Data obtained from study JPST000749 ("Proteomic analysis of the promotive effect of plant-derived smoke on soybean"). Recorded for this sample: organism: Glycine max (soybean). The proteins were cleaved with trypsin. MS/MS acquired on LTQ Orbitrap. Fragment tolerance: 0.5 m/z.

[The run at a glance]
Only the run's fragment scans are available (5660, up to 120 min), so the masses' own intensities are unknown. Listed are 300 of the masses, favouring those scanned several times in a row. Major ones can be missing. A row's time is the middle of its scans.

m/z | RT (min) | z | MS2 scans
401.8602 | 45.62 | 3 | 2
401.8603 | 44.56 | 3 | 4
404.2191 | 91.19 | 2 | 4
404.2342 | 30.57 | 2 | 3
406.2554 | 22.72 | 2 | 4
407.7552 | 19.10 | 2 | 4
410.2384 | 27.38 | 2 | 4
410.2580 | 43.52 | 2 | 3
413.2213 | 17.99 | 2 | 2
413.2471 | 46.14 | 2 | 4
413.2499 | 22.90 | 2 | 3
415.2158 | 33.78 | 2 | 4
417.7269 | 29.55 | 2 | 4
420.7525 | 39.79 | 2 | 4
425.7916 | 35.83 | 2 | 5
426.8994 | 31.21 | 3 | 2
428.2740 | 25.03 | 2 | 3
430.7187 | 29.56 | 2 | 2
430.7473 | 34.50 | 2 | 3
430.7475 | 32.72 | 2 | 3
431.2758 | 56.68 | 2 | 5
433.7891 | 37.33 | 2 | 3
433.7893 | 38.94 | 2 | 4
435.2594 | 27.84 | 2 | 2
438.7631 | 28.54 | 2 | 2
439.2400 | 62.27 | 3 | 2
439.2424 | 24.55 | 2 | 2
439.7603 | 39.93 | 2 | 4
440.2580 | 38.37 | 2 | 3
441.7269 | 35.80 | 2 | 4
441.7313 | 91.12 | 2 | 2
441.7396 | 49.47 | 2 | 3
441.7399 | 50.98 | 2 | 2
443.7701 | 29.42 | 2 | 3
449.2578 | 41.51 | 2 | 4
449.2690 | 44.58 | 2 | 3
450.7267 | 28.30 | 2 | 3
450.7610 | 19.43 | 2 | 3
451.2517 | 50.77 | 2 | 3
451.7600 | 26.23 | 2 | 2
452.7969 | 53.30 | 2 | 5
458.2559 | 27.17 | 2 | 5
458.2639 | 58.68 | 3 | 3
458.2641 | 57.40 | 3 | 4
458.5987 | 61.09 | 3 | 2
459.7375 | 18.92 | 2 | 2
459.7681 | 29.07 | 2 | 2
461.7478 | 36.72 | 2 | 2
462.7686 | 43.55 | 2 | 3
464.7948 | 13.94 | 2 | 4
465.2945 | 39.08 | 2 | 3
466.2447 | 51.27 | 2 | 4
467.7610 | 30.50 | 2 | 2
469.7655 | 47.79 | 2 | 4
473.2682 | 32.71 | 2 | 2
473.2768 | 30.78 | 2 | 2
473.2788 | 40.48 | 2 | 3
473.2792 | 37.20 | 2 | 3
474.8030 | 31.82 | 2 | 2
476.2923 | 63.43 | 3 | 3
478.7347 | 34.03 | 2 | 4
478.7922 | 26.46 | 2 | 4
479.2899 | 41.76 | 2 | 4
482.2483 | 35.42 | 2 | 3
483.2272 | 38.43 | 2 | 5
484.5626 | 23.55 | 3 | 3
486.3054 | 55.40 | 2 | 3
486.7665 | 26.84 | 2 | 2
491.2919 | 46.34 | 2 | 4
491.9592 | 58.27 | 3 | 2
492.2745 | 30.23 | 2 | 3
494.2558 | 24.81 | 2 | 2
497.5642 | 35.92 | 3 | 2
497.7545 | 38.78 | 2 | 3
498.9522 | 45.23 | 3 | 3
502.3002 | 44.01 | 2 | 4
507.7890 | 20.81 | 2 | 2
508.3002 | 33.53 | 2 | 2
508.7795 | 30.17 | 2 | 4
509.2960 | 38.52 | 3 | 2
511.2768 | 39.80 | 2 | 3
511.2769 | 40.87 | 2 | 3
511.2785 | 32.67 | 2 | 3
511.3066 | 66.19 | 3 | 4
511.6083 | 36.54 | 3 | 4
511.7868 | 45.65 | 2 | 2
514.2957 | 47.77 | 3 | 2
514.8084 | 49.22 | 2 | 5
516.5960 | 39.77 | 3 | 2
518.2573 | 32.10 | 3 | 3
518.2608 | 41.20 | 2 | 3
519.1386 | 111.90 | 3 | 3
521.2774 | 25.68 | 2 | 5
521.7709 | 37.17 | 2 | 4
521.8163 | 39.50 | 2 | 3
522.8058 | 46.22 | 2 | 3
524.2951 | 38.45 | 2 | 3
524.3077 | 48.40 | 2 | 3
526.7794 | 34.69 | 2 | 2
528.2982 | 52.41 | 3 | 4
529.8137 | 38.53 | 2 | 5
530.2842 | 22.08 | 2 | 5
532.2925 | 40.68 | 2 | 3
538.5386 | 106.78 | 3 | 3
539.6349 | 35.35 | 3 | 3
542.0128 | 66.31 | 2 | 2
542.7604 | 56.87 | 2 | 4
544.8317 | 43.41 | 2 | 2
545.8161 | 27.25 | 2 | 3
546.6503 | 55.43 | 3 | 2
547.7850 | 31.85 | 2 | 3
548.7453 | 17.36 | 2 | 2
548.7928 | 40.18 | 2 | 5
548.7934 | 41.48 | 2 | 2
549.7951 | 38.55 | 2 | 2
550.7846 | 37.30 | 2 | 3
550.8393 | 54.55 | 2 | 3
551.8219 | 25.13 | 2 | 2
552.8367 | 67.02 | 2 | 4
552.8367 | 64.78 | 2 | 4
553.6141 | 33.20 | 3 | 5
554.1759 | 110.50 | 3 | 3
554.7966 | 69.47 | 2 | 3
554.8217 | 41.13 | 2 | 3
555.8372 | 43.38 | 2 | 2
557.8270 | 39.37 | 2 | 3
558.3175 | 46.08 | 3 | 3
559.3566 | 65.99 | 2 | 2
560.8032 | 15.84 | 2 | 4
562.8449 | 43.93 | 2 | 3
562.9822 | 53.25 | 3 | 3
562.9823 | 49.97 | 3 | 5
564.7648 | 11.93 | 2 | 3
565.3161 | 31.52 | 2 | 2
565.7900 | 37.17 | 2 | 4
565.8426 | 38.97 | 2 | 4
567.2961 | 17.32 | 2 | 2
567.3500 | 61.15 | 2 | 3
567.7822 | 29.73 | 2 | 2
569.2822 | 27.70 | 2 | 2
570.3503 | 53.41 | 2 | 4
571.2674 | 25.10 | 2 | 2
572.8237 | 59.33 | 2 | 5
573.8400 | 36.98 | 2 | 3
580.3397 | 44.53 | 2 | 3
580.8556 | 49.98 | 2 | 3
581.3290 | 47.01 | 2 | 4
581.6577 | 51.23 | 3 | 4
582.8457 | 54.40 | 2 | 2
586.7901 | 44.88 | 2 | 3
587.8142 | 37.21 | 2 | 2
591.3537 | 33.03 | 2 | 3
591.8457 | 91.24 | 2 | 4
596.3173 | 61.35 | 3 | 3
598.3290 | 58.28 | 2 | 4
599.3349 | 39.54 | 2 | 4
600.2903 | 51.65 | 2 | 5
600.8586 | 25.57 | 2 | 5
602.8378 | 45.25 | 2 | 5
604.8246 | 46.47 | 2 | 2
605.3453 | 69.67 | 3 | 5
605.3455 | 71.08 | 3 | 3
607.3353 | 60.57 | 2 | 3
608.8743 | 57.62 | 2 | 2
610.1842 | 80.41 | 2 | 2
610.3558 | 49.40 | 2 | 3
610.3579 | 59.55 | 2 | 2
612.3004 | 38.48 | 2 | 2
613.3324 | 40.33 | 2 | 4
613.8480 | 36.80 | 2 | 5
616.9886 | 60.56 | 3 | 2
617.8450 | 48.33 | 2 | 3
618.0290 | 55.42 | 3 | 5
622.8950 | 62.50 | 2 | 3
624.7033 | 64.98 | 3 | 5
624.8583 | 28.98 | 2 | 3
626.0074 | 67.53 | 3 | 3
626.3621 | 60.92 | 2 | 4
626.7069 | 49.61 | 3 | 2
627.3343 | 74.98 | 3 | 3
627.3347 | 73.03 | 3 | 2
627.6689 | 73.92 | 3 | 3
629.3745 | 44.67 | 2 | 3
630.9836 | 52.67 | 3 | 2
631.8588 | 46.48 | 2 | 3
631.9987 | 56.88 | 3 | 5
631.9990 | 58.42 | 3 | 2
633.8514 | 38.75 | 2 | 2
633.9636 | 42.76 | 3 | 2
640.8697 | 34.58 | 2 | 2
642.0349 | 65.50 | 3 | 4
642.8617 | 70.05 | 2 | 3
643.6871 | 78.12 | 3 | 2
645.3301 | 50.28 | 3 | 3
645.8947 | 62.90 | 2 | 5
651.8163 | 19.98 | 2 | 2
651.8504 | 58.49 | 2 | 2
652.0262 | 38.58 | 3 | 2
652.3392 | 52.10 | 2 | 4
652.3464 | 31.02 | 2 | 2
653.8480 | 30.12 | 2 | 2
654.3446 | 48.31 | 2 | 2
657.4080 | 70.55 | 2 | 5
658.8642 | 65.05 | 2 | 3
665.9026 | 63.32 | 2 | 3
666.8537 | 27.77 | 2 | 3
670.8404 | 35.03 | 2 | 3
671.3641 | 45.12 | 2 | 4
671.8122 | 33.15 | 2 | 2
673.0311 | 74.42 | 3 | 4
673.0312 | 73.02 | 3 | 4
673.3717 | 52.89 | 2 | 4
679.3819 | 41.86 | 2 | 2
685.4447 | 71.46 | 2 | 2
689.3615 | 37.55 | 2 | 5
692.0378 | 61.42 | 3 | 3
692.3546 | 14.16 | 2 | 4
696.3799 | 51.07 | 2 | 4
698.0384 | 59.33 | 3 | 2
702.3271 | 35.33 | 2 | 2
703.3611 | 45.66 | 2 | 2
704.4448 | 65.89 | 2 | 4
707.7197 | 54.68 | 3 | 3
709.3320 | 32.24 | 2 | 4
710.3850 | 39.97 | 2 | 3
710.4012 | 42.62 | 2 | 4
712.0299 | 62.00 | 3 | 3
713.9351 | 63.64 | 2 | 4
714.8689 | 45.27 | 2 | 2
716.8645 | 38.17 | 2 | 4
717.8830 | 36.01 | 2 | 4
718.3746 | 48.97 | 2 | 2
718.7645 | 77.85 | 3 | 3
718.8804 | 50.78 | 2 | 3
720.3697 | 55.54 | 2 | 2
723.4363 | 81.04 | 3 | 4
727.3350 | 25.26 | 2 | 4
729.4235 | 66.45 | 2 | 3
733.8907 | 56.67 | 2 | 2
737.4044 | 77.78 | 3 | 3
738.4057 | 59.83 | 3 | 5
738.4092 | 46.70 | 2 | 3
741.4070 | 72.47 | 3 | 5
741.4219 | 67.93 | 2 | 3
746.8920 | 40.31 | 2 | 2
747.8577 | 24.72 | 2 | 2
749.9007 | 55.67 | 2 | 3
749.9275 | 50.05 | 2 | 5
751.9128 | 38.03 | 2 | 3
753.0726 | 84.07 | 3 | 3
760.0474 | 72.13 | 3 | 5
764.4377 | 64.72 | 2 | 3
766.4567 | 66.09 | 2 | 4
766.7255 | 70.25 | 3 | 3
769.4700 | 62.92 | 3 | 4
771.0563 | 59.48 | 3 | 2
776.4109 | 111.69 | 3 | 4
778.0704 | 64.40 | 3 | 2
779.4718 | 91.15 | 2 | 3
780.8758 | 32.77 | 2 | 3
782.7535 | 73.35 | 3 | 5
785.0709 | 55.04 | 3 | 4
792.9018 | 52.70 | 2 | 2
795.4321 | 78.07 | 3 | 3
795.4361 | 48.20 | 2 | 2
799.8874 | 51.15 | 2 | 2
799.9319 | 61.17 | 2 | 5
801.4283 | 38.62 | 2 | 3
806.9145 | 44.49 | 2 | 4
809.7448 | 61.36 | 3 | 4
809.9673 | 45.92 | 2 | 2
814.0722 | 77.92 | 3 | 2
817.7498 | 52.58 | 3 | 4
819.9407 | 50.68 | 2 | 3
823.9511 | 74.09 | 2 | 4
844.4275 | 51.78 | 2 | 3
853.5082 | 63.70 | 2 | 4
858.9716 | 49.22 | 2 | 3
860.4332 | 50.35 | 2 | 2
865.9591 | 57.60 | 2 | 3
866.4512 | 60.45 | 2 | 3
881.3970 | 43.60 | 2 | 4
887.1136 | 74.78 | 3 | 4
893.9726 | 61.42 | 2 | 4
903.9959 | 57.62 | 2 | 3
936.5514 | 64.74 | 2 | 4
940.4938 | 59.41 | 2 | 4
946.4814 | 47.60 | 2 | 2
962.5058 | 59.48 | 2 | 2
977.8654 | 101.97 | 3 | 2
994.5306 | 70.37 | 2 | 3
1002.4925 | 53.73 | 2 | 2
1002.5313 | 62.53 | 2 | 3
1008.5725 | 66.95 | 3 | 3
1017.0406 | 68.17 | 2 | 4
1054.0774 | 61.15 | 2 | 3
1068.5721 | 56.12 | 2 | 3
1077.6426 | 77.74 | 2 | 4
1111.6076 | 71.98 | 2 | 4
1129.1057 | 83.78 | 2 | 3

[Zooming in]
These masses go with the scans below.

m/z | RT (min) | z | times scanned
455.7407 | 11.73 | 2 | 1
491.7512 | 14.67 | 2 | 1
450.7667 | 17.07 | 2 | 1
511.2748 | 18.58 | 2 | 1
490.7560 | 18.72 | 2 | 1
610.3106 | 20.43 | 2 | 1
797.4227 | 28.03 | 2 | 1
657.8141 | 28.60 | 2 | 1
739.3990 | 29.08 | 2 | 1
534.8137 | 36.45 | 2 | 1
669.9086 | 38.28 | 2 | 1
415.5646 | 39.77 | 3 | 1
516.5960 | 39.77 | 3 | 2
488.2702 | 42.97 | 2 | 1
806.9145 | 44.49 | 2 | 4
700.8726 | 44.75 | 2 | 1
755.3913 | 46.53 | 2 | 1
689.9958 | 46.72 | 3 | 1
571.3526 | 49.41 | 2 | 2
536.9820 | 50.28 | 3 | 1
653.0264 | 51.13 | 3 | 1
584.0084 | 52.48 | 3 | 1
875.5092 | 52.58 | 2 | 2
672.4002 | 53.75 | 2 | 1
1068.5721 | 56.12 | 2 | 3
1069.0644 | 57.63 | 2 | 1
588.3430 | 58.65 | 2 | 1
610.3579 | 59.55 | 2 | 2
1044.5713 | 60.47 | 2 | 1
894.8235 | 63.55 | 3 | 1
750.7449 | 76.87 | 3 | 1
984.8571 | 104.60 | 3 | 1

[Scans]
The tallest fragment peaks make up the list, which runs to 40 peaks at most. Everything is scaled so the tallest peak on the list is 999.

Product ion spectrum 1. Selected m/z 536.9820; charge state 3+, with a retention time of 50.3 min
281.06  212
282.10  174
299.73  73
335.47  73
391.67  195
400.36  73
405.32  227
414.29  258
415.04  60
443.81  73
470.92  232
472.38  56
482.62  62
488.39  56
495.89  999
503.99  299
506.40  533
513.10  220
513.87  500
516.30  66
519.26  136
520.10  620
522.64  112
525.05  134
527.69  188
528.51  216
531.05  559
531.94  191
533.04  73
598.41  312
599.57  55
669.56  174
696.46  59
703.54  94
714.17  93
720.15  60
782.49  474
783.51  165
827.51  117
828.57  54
Ions assigned:
531.05,prec-H2O+++
506.40,b10++
782.49,y8
598.41,y6
414.29,b8++
470.92,b9++
405.32,b8-H2O++
391.67,y8++
669.56,y7
783.51,y8 iso1
827.51,b8
703.54,b14++
299.73,y6++
335.47,y7++
400.36,b4
720.15,y14++
696.46,b7-H2O
599.57,y6 iso1
828.57,b8 iso1
Candidate peptides:
* AVDNVNTIIAPALIGK (prob. 90%)

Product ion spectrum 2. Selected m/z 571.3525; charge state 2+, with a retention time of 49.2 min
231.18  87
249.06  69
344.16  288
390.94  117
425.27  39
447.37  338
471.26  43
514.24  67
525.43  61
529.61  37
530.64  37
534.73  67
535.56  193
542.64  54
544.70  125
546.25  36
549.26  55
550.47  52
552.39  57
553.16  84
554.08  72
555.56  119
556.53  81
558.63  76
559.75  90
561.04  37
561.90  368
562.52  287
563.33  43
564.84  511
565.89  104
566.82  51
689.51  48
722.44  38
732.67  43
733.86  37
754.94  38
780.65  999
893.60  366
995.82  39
Ions assigned:
780.65,y7
561.90,prec-H2O++
893.60,y8
447.37,y8++
344.16,b3-H2O
390.94,y7++
231.18,b2-H2O
249.06,b2
995.82,b9
Candidate peptides:
* FTLPPNLVLK (prob. 90%)

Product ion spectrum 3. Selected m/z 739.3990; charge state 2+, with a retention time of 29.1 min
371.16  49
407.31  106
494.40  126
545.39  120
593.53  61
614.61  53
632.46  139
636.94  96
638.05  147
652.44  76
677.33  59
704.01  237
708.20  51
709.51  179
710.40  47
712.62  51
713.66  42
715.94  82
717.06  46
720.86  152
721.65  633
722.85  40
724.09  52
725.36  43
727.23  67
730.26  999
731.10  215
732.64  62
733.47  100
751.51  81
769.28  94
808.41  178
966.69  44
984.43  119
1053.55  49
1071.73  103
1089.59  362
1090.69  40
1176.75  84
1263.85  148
Ions assigned:
730.26,prec-H2O++
1089.59,y10
709.51,y6
808.41,y7
1263.85,y12
632.46,y12++
494.40,y4
545.39,y10++
984.43,b10
407.31,y3
1071.73,b11
1176.75,y11
751.51,b8-H2O
652.44,b7-H2O
371.16,b4-H2O
1053.55,b11-H2O
710.40,y6 iso1
966.69,b10-H2O
1090.69,y10 iso1
Candidate peptides:
* LTSSPALVNTSPYK (prob. 99%)

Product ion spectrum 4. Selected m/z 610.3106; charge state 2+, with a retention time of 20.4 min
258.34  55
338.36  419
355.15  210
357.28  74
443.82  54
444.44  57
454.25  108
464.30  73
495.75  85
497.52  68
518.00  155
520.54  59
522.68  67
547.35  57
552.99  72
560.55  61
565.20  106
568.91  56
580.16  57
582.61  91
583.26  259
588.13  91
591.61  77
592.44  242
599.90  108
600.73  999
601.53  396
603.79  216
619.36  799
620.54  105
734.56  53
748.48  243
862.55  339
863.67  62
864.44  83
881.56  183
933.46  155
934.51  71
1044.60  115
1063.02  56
Ions assigned:
600.73,prec-H2O++
619.36,y5
338.36,y2
862.55,y7
583.26,b6-NH3
748.48,y6
881.56,b9
933.46,y8
1044.60,b10
454.25,b5-NH3
620.54,y5 iso1
864.44,b9-NH3
357.28,b4
934.51,y8 iso1
560.55,y10++
258.34,a3
Candidate peptides:
* VGEANEPAIYR as its M+1 isotope (prob. 99%)

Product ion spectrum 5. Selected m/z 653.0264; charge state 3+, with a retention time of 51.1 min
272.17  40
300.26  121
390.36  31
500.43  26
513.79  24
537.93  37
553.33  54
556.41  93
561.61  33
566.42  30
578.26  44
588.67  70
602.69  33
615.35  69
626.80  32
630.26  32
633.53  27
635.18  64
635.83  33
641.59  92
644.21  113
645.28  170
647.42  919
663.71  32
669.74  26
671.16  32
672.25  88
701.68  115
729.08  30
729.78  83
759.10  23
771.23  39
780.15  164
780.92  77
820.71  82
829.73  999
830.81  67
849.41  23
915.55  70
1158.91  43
Ions assigned:
829.73,y15++
647.42,prec-H2O+++
645.28,b11++
780.15,y14++
300.26,b2
701.68,b12++
556.41,y5
672.25,y12++
729.78,y13++
820.71,y15-H2O++
588.67,b10++
615.35,b5
272.17,a2
500.43,b4
849.41,b7-NH3
Candidate peptides:
* LWVTDNHAHTILPALQK (prob. 99%)

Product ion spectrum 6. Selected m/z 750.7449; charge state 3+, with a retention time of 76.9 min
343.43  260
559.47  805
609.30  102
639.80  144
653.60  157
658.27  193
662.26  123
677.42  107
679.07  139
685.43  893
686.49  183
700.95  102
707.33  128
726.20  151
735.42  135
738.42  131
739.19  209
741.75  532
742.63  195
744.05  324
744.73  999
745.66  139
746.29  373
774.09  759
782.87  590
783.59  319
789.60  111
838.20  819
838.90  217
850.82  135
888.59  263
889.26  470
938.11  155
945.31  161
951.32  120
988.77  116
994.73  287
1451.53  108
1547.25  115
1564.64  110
Ions assigned:
744.73,prec-H2O+++
685.43,y6
774.09,b14-H2O++
782.87,b14++
746.29,b6-H2O
994.73,b18++
343.43,y6++
658.27,y12++
686.49,y6 iso1
945.31,b17++
726.20,b13++
1564.64,b14
1451.53,b13
609.30,y11++ or b11-H2O++
Candidate peptides:
* YLNFLLGLVDSDTLPLNVSR as its M+1 isotope (prob. 60%)

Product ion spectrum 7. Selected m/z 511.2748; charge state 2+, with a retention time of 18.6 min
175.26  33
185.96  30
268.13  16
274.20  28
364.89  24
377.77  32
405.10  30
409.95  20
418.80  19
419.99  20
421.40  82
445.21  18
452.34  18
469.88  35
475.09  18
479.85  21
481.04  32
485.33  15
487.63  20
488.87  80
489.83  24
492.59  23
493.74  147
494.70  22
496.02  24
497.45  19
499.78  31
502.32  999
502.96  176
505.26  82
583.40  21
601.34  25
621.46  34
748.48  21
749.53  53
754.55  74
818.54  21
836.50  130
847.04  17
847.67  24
Ions assigned:
836.50,y7
421.40,y3
749.53,y6
621.46,y5
175.26,y1
274.20,y2
601.34,b6
583.40,b6-H2O
748.48,b7
818.54,y7-H2O
485.33,b5-NH3
Candidate peptides:
* GQSQTVFVR (prob. 99%)

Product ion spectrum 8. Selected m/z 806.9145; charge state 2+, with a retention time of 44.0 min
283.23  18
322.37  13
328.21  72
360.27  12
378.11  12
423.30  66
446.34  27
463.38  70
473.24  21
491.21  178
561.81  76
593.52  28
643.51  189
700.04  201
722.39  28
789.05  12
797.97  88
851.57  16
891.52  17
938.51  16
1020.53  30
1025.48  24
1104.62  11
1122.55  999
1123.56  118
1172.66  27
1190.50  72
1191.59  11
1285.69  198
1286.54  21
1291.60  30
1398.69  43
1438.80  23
Ions assigned:
1122.55,y10
700.04,y12++
1285.69,y11
643.51,y11++
491.21,b4
1123.56,y10 iso1
797.97,prec-H2O++
561.81,y10++
1190.50,b11
328.21,b3
463.38,a4
423.30,y3
1398.69,y12
1020.53,b9
1291.60,b12
593.52,y5
722.39,y6
1172.66,b11-H2O
1025.48,y9
1438.80,b13
473.24,b4-H2O
1286.54,y11 iso1
891.52,b8
1104.62,y10-H2O
1191.59,b11 iso1
Candidate peptides:
* TLLYPSSEEGLTFR (prob. 99%)

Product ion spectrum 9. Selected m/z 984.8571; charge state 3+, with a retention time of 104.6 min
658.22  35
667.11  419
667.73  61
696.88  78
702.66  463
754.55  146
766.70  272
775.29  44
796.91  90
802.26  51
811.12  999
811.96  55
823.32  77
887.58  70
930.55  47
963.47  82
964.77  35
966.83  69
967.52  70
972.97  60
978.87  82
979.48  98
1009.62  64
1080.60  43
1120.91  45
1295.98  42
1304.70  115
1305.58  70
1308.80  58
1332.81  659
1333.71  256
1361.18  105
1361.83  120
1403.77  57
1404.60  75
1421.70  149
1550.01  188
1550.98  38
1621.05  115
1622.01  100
Ions assigned:
811.12,b14++
1332.81,y12
702.66,y13++
667.11,y12++
766.70,y14++ or b13-H2O++
1333.71,y12 iso1
1550.01,b13
1421.70,b12
1621.05,b14
1304.70,b23++
1361.18,b24++
1622.01,b14 iso1
978.87,prec-H2O+++
823.32,y15++
967.52,b8
1308.80,b11
1403.77,y13
802.26,b14-H2O++
1120.91,y10
1080.60,b9
1295.98,b23-H2O++
1550.98,b13 iso1
Candidate peptides:
* VLEMMHLLLDILQAPDPSTLETFLGR (prob. 45%)
* VLEMMHLLLDLLQAPDPSTLETFLGR (prob. 45%)

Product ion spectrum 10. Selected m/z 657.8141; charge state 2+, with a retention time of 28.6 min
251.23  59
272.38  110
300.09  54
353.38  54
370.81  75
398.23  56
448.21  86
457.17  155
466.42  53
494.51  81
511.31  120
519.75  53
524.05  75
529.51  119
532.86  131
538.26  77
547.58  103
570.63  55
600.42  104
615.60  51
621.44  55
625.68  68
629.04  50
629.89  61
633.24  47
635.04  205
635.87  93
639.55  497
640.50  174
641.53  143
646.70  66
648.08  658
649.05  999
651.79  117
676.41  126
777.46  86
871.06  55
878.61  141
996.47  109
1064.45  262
Ions assigned:
649.05,prec-H2O++
639.55,b5
1064.45,y9
640.50,b5 iso1
878.61,y8
532.86,y9++
676.41,y6
996.47,b8
547.58,y5
777.46,y7
448.21,y4
538.26,b4
251.23,b2
621.44,b5-H2O
Candidate peptides:
* SYWTTEVETAK (prob. 99%)

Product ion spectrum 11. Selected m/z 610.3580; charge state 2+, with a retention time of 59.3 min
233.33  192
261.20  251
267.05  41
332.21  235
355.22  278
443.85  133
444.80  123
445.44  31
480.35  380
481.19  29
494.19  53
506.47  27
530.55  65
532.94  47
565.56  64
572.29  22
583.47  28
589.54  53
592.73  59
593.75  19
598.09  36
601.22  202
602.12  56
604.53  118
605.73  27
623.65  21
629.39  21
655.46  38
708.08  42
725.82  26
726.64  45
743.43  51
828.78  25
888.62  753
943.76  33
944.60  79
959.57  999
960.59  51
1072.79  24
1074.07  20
Ions assigned:
959.57,y9
888.62,y8
480.35,y9++
261.20,b2
332.21,b3
601.22,prec-H2O++
233.33,a2
494.19,y4
960.59,y9 iso1
726.64,b7
655.46,b6
1072.79,y10
Candidate peptides:
* FIAPILAEFAK (prob. 99%)

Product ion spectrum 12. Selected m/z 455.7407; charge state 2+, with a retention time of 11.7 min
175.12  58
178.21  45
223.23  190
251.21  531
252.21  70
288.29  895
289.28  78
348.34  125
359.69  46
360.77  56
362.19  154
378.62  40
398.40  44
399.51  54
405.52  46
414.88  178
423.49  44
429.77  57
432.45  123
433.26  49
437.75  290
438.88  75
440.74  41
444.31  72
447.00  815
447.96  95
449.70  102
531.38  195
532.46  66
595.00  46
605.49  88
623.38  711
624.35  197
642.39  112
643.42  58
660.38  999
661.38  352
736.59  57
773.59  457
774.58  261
Ions assigned:
660.38,y5
288.29,y2
447.00,prec-H2O++
623.38,b5
251.21,b2
773.59,y6
661.38,y5 iso1
774.58,y6 iso1
624.35,b5 iso1
531.38,y4
223.23,a2
362.19,b3-H2O
642.39,y5-H2O
605.49,b5-H2O
532.46,y4 iso1
175.12,y1
Candidate peptides:
* HLEENLR (prob. 60%)
* HLENELR (prob. 15%)

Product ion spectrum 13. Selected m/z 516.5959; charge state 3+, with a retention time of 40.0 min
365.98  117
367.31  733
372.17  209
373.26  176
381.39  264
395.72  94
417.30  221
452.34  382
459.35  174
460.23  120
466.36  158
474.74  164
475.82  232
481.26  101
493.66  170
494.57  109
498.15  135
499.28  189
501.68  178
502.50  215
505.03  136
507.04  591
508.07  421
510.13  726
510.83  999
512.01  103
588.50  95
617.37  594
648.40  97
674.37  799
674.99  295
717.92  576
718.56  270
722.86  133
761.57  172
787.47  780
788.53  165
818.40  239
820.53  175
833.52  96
Ions assigned:
510.83,prec-H2O+++
674.37,y11++
787.47,y7
617.37,y5
717.92,y12++
381.39,b6++
818.40,b7
502.50,y4
761.57,b6
788.53,y7 iso1
466.36,b8++
365.98,y6++
648.40,b5
588.50,b10++
Candidate peptides:
* LSFHYIGLDEPEK (prob. 99%)

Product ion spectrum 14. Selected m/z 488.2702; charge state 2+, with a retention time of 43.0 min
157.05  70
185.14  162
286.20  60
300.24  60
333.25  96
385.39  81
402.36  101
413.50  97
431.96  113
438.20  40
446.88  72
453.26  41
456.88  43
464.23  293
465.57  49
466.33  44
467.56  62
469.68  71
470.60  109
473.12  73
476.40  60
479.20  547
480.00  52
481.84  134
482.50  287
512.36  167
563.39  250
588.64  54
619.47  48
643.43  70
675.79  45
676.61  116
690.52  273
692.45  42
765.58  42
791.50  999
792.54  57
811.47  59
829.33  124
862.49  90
Ions assigned:
791.50,y6
479.20,prec-H2O++
464.23,y3
563.39,y4
512.36,b5
185.14,b2
676.61,y5
431.96,y7++
333.25,y2
862.49,y7
643.43,b6
300.24,b3
811.47,b7-H2O
792.54,y6 iso1
Candidate peptides:
* LADLVMWK (prob. 99%)

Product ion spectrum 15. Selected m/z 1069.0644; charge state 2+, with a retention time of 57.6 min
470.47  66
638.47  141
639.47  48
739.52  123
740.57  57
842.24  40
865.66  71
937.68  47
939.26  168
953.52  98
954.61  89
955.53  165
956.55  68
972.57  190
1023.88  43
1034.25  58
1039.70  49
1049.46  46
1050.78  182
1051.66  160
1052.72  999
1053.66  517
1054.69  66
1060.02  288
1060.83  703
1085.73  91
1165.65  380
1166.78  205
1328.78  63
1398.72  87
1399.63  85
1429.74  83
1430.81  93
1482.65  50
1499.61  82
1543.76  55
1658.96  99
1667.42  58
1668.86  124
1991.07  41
Ions assigned:
1052.72,y10
1053.66,y10 iso1
1165.65,y11
1060.02,prec-H2O++
1166.78,y11 iso1
972.57,b8
939.26,y17++
955.53,y9 or b8-NH3
638.47,y6
739.52,y7
1658.96,y15
1430.81,y13 iso1
1085.73,b9
1398.72,b12
1399.63,b12 iso1
1429.74,y13
1499.61,b13
865.66,y16++
470.47,y4
1328.78,y12
740.57,y7 iso1
1543.76,y14
1482.65,b13-NH3
639.47,y6 iso1
937.68,y9-H2O
1991.07,b18
Candidate peptides:
* IFFAN(+0.98)NTYLPSETPAPLLK (prob. 80%)
* IFFANN(+0.98)TYLPSETPAPLLK (prob. 20%)

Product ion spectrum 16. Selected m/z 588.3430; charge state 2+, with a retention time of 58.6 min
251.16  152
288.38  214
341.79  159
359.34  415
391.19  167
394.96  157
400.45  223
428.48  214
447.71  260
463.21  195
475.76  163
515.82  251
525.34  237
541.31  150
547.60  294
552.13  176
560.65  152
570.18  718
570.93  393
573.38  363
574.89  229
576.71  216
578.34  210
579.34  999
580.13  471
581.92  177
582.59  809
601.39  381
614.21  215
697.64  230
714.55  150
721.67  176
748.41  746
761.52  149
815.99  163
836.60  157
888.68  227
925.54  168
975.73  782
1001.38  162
Ions assigned:
579.34,prec-H2O++
975.73,y8
748.41,y6
359.34,y3
601.39,y5
888.68,b8
400.45,a4
428.48,b4
288.38,y2
Candidate peptides:
* SLNLFEIALR (prob. 98%)

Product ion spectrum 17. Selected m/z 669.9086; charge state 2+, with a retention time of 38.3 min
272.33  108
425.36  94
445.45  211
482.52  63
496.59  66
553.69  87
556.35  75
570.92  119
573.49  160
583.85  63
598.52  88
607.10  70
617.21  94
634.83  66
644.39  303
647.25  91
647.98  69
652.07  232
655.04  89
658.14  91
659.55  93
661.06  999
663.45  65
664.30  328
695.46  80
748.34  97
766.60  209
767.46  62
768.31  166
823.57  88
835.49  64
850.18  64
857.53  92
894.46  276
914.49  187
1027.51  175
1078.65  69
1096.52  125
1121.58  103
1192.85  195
Ions assigned:
661.06,prec-H2O++
644.39,y7
894.46,b11
445.45,y4
766.60,b9
1192.85,b14
914.49,y11
1027.51,y12
573.49,y6
570.92,y13++
1121.58,b13
425.36,b4
857.53,y10
823.57,b10
695.46,b8
556.35,y6-NH3
482.52,b5
767.46,b9 iso1
Candidate peptides:
* VVILGGGVAGANLAK (prob. 99%)

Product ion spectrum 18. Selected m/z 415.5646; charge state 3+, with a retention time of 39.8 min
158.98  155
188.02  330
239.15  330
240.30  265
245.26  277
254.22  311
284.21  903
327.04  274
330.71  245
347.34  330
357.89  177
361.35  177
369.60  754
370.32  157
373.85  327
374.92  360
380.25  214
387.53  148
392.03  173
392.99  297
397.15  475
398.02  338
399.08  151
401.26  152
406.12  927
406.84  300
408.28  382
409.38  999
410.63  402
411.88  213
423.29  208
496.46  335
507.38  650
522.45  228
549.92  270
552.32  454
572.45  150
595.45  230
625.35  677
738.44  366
Ions assigned:
369.60,y5++
507.38,b5
552.32,y4
408.28,b4
738.44,y5
496.46,y8++
347.34,b6++
254.22,b2 or b5++
245.26,b5-H2O++
549.92,b9++
380.25,a4
411.88,b7++
423.29,y3
Candidate peptides:
* PRPGVWEYLK (prob. 75%)
* PRPGVWEYIK (prob. 20%)

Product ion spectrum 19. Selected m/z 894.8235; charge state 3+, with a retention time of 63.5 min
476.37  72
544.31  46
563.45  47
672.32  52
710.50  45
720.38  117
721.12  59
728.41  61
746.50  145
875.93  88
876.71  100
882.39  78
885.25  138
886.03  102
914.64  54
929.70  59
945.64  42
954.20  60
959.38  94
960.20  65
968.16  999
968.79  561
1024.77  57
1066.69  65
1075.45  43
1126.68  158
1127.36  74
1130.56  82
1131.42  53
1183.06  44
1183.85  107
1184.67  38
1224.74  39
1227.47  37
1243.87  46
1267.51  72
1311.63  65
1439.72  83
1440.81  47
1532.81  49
Ions assigned:
968.16,y17++
746.50,b7
720.38,y12-NH3++ or y12-H2O++
1183.85,y21++
959.38,y17-H2O++ or y17-NH3++
1439.72,y12-NH3
1130.56,b21-H2O++
1311.63,y11-NH3
728.41,b7-H2O
954.20,b18++
1024.77,y18++
1440.81,y12-NH3 iso1
1224.74,b12
Candidate peptides:
* LLSFATIPPAVNQVEVNLGWQQQK as its M+2 isotope (prob. 60%)

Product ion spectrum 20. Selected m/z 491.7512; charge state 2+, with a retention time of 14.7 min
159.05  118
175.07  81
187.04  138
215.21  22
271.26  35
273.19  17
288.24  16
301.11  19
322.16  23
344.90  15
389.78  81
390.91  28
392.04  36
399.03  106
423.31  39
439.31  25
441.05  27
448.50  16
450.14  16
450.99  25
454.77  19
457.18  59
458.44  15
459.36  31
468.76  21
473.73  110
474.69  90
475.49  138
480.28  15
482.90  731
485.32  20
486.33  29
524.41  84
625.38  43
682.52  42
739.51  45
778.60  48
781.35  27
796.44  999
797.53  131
Ions assigned:
796.44,y8
482.90,prec-H2O++
187.04,b2
797.53,y8 iso1
159.05,a2
399.03,y8++
524.41,y4
389.78,y8-H2O++
175.07,y1
778.60,y8-H2O
739.51,y7
625.38,y5
682.52,y6
423.31,y3
459.36,b6
322.16,y2
Candidate peptides:
* SVGGGTTTFR (prob. 99%)

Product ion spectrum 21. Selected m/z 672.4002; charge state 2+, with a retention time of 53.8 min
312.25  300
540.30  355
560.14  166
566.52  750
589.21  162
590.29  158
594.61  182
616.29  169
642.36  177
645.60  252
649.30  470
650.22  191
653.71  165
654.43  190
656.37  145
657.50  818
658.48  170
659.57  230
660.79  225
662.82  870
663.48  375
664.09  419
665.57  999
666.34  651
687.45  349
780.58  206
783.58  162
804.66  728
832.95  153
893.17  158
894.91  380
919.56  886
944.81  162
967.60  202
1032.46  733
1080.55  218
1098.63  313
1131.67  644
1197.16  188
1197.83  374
Ions assigned:
919.56,y8
657.50,y6
566.52,y10++
1032.46,y9
804.66,y7
1131.67,y10
663.48,prec-H2O++
1197.83,b11
540.30,b5
687.45,b6
1098.63,b10
312.25,b3
1080.55,b10-H2O
967.60,b9-H2O
658.48,y6 iso1
616.29,y11++
560.14,y5
Candidate peptides:
* IVVLDFPSNLVK (prob. 99%)

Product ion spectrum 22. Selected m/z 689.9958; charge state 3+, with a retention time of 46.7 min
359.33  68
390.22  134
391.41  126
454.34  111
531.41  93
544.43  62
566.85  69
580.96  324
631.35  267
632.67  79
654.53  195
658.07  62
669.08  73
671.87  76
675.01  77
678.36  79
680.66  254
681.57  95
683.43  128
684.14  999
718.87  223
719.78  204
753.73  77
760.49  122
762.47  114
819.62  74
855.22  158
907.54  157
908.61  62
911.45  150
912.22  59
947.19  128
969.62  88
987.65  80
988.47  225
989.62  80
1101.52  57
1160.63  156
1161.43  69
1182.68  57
Ions assigned:
684.14,prec-H2O+++
580.96,b12-H2O++
678.36,a6
Candidate peptides:
* DC(+57.02)VMLSGESAAGAYPELAVK (prob. 45%)

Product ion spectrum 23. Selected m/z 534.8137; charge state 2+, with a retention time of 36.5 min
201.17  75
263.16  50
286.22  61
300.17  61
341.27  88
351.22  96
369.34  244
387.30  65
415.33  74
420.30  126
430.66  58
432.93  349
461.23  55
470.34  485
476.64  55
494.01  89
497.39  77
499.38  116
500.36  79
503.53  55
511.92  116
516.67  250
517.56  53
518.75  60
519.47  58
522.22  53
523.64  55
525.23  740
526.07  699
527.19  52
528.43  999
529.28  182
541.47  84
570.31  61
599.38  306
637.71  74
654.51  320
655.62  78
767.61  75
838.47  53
Ions assigned:
528.43,b5
470.34,y4
432.93,y8++
654.51,y6
599.38,b6
529.28,b5 iso1
541.47,y5
655.62,y6 iso1
767.61,y7
415.33,b4
387.30,a4
Candidate peptides:
* FGPLIAPTPR (prob. 99%)

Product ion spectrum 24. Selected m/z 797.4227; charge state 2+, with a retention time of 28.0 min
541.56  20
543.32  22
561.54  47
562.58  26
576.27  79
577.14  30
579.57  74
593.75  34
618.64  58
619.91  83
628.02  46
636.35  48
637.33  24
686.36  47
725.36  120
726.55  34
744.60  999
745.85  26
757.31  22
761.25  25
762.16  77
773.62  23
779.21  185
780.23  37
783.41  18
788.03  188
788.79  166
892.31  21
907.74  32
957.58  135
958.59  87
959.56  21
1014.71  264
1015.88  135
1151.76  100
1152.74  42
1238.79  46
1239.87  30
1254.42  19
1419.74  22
Ions assigned:
744.60,y15-H2O++
1014.71,y10
788.03,prec-H2O++
957.58,y9
1015.88,y10 iso1
725.36,y14++
1151.76,y11
958.59,y9 iso1
619.91,y12++
579.57,b6
636.35,b7
561.54,b6-H2O
686.36,y6
1238.79,y12
1152.74,y11 iso1
907.74,b10
1239.87,y12 iso1
637.33,b7 iso1
773.62,y7
Candidate peptides:
* SGPISHGPSSPSTLLR as its M+1 isotope (prob. 90%)

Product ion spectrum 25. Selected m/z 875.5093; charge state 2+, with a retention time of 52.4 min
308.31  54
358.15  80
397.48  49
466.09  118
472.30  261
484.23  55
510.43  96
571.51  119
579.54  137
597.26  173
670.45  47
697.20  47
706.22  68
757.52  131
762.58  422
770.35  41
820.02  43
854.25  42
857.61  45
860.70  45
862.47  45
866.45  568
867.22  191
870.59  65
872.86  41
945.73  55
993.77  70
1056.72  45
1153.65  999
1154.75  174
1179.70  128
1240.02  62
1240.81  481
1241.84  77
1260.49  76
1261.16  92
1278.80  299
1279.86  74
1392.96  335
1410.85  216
Ions assigned:
1153.65,y11
866.45,prec-H2O++
1240.81,y12
762.58,y15++
1392.96,b14
1278.80,b13
472.30,y4
1410.85,y14
1154.75,y11 iso1
597.26,b6
579.54,b6-H2O
757.52,y7
1179.70,b12
571.51,y5
510.43,b5
358.15,y3
1241.84,y12 iso1
1279.86,b13 iso1
993.77,b10
706.22,y14++
870.59,y8
397.48,b4
670.45,y6
1056.72,y10
862.47,b9-H2O
Candidate peptides:
* IILGLSPGELSVVNPNK (prob. 99%)

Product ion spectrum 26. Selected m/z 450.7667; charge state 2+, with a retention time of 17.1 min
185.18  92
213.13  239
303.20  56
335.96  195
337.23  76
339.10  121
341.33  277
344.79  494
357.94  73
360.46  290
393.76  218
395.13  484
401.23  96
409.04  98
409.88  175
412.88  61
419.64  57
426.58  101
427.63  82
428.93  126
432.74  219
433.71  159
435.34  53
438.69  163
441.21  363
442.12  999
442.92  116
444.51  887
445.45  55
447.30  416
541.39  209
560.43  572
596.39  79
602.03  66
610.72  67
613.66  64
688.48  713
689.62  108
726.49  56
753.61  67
Ions assigned:
442.12,prec-H2O++
688.48,y6
560.43,y5
344.79,y6++
447.30,y4
341.33,b3
213.13,b2
541.39,b5
335.96,y6-H2O++
689.62,y6 iso1
185.18,a2
726.49,b7
303.20,y2
Candidate peptides:
* VLQISGQR (prob. 99%)

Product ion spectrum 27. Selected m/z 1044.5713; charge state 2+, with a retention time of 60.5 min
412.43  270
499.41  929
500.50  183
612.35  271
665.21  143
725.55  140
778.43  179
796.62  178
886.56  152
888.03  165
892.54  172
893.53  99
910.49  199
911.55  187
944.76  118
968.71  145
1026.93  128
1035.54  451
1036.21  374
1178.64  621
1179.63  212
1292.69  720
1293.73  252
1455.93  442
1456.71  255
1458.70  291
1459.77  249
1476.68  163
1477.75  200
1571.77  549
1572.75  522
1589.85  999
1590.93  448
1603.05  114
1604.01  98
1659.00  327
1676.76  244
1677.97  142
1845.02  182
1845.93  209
Ions assigned:
1589.85,b15
499.41,y5
1292.69,y13
1178.64,y12
1035.54,prec-H2O++
1590.93,b15 iso1
1455.93,y14
1659.00,b16-H2O
1458.70,b14-H2O
612.35,y6
412.43,y4
1293.73,y13 iso1
1179.63,y12 iso1
1845.93,b18 iso1
910.49,b8
911.55,y9
500.50,y5 iso1
1845.02,b18
778.43,b7-H2O
796.62,y8 or b7
892.54,b8-H2O
888.03,y17++
1476.68,b14
968.71,y10
725.55,y7
944.76,y18++
1603.05,y15
1604.01,y15 iso1
Candidate peptides:
* ISIATFYNPIGDAIISPAPK (prob. 99%)

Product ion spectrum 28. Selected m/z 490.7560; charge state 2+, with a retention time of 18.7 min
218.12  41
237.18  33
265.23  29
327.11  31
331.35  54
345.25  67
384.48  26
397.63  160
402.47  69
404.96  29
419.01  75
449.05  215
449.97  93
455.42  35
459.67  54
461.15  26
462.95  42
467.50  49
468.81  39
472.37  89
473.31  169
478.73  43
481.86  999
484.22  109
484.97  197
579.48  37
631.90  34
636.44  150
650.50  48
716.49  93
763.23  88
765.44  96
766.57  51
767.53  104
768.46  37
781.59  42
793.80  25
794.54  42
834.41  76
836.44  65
Ions assigned:
481.86,prec-H2O++
473.31,y5
636.44,y6
765.44,y7
763.23,b8
834.41,b9
402.47,y4
345.25,b4
836.44,y8
331.35,y3
766.57,y7 iso1
650.50,b7
218.12,y2
579.48,b6
237.18,y5++
327.11,b4-H2O
Candidate peptides:
* GSAEYAALAK (prob. 99%)

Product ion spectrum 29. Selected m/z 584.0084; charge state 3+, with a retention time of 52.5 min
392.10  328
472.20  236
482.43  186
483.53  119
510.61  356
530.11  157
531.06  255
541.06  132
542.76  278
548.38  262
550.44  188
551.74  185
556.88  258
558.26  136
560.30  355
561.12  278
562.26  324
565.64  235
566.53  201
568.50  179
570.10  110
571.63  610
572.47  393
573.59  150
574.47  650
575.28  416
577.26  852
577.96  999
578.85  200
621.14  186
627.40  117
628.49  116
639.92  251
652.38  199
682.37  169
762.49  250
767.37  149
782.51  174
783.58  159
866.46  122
The same neutral mass as scan 25, at another charge and at about the same time. Shared peaks include scan 25's b5, y5 and y15++.
Ions assigned:
577.26,y11++
571.63,y5
510.61,b5
762.49,y15++
621.14,y12++
541.06,b11++
Candidate peptides:
* IILGLSPGELSVVNPNK (prob. 90%)

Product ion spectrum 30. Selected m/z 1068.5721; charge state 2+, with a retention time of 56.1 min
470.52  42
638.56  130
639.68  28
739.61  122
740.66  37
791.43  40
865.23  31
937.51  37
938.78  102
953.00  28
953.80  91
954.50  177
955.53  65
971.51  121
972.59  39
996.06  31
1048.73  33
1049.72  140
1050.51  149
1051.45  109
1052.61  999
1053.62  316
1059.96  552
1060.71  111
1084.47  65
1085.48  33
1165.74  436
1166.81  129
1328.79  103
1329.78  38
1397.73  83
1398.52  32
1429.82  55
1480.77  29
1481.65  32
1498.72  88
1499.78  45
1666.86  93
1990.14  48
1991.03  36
Ions assigned:
1052.61,y10
1059.96,prec-H2O++
1165.74,y11
1053.62,y10 iso1
954.50,b8-NH3
638.56,y6
1166.81,y11 iso1
739.61,y7
971.51,b8
1328.79,y12
938.78,y17++
1666.86,b15
1498.72,b13
1397.73,b12
1084.47,b9
1429.82,y13
1990.14,b18
1499.78,b13 iso1
470.52,y4
791.43,b7-NH3
972.59,b8 iso1
1329.78,y12 iso1
937.51,y9-H2O
740.66,y7 iso1
1991.03,b18 iso1
1085.48,b9 iso1
1481.65,b13-NH3
865.23,y16++
1480.77,b13-H2O
639.68,y6 iso1
Candidate peptides:
* IFFANNTYLPSETPAPLLK (prob. 99%)

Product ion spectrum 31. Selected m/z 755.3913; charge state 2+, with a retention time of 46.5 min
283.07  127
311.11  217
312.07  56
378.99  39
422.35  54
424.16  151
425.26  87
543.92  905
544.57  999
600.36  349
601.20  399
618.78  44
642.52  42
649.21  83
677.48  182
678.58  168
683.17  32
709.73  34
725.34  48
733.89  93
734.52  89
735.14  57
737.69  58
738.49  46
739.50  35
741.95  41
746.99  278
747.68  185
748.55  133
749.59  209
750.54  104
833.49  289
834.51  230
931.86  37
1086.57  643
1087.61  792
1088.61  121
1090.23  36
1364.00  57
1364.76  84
Ions assigned: no ion series assigned
Candidate peptides: unassigned

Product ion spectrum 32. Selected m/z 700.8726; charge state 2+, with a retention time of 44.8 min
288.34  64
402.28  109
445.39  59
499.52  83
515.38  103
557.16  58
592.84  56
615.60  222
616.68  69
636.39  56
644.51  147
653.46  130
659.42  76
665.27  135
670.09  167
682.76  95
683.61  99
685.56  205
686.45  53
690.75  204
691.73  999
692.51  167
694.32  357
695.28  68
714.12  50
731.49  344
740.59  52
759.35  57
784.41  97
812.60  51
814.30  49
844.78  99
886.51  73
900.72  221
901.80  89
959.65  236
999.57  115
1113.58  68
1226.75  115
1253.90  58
Ions assigned:
691.73,prec-H2O++
731.49,y6
959.65,y8
644.51,y5
653.46,b6-NH3
999.57,b9
1226.75,b11
402.28,y3
515.38,y4
886.51,b8
1113.58,b10
288.34,y2
Candidate peptides:
* VDNLDLSELNLR (prob. 99%)

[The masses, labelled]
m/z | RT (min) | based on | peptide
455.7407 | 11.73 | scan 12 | HLEENLR (uncertain)
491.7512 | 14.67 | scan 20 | SVGGGTTTFR
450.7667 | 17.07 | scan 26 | VLQISGQR
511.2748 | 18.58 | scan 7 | GQSQTVFVR
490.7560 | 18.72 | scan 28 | GSAEYAALAK
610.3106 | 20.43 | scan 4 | VGEANEPAIYR as its M+1 isotope
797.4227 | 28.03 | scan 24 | SGPISHGPSSPSTLLR as its M+1 isotope
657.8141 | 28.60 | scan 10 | SYWTTEVETAK
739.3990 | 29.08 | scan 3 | LTSSPALVNTSPYK
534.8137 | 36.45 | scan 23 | FGPLIAPTPR
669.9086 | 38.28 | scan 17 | VVILGGGVAGANLAK
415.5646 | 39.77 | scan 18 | PRPGVWEYLK (I or L uncertain)
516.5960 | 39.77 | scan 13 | LSFHYIGLDEPEK
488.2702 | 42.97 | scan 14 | LADLVMWK
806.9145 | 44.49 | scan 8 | TLLYPSSEEGLTFR
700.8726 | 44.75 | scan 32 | VDNLDLSELNLR
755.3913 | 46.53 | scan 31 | unlabelled
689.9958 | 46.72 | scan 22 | DC(+57.02)VMLSGESAAGAYPELAVK (only a guess)
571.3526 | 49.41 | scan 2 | FTLPPNLVLK
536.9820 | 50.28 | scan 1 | AVDNVNTIIAPALIGK
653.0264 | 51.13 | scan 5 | LWVTDNHAHTILPALQK
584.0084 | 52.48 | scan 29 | IILGLSPGELSVVNPNK
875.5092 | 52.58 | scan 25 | IILGLSPGELSVVNPNK
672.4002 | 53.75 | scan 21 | IVVLDFPSNLVK
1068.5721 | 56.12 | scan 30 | IFFANNTYLPSETPAPLLK
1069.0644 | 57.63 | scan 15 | IFFAN(+0.98)NTYLPSETPAPLLK (site uncertain)
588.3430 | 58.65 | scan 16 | SLNLFEIALR
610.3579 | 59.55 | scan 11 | FIAPILAEFAK
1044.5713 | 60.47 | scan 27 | ISIATFYNPIGDAIISPAPK
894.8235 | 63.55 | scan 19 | LLSFATIPPAVNQVEVNLGWQQQK as its M+2 isotope (uncertain)
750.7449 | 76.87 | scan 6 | YLNFLLGLVDSDTLPLNVSR as its M+1 isotope (uncertain)
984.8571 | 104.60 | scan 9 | VLEMMHLLLDILQAPDPSTLETFLGR (I or L uncertain)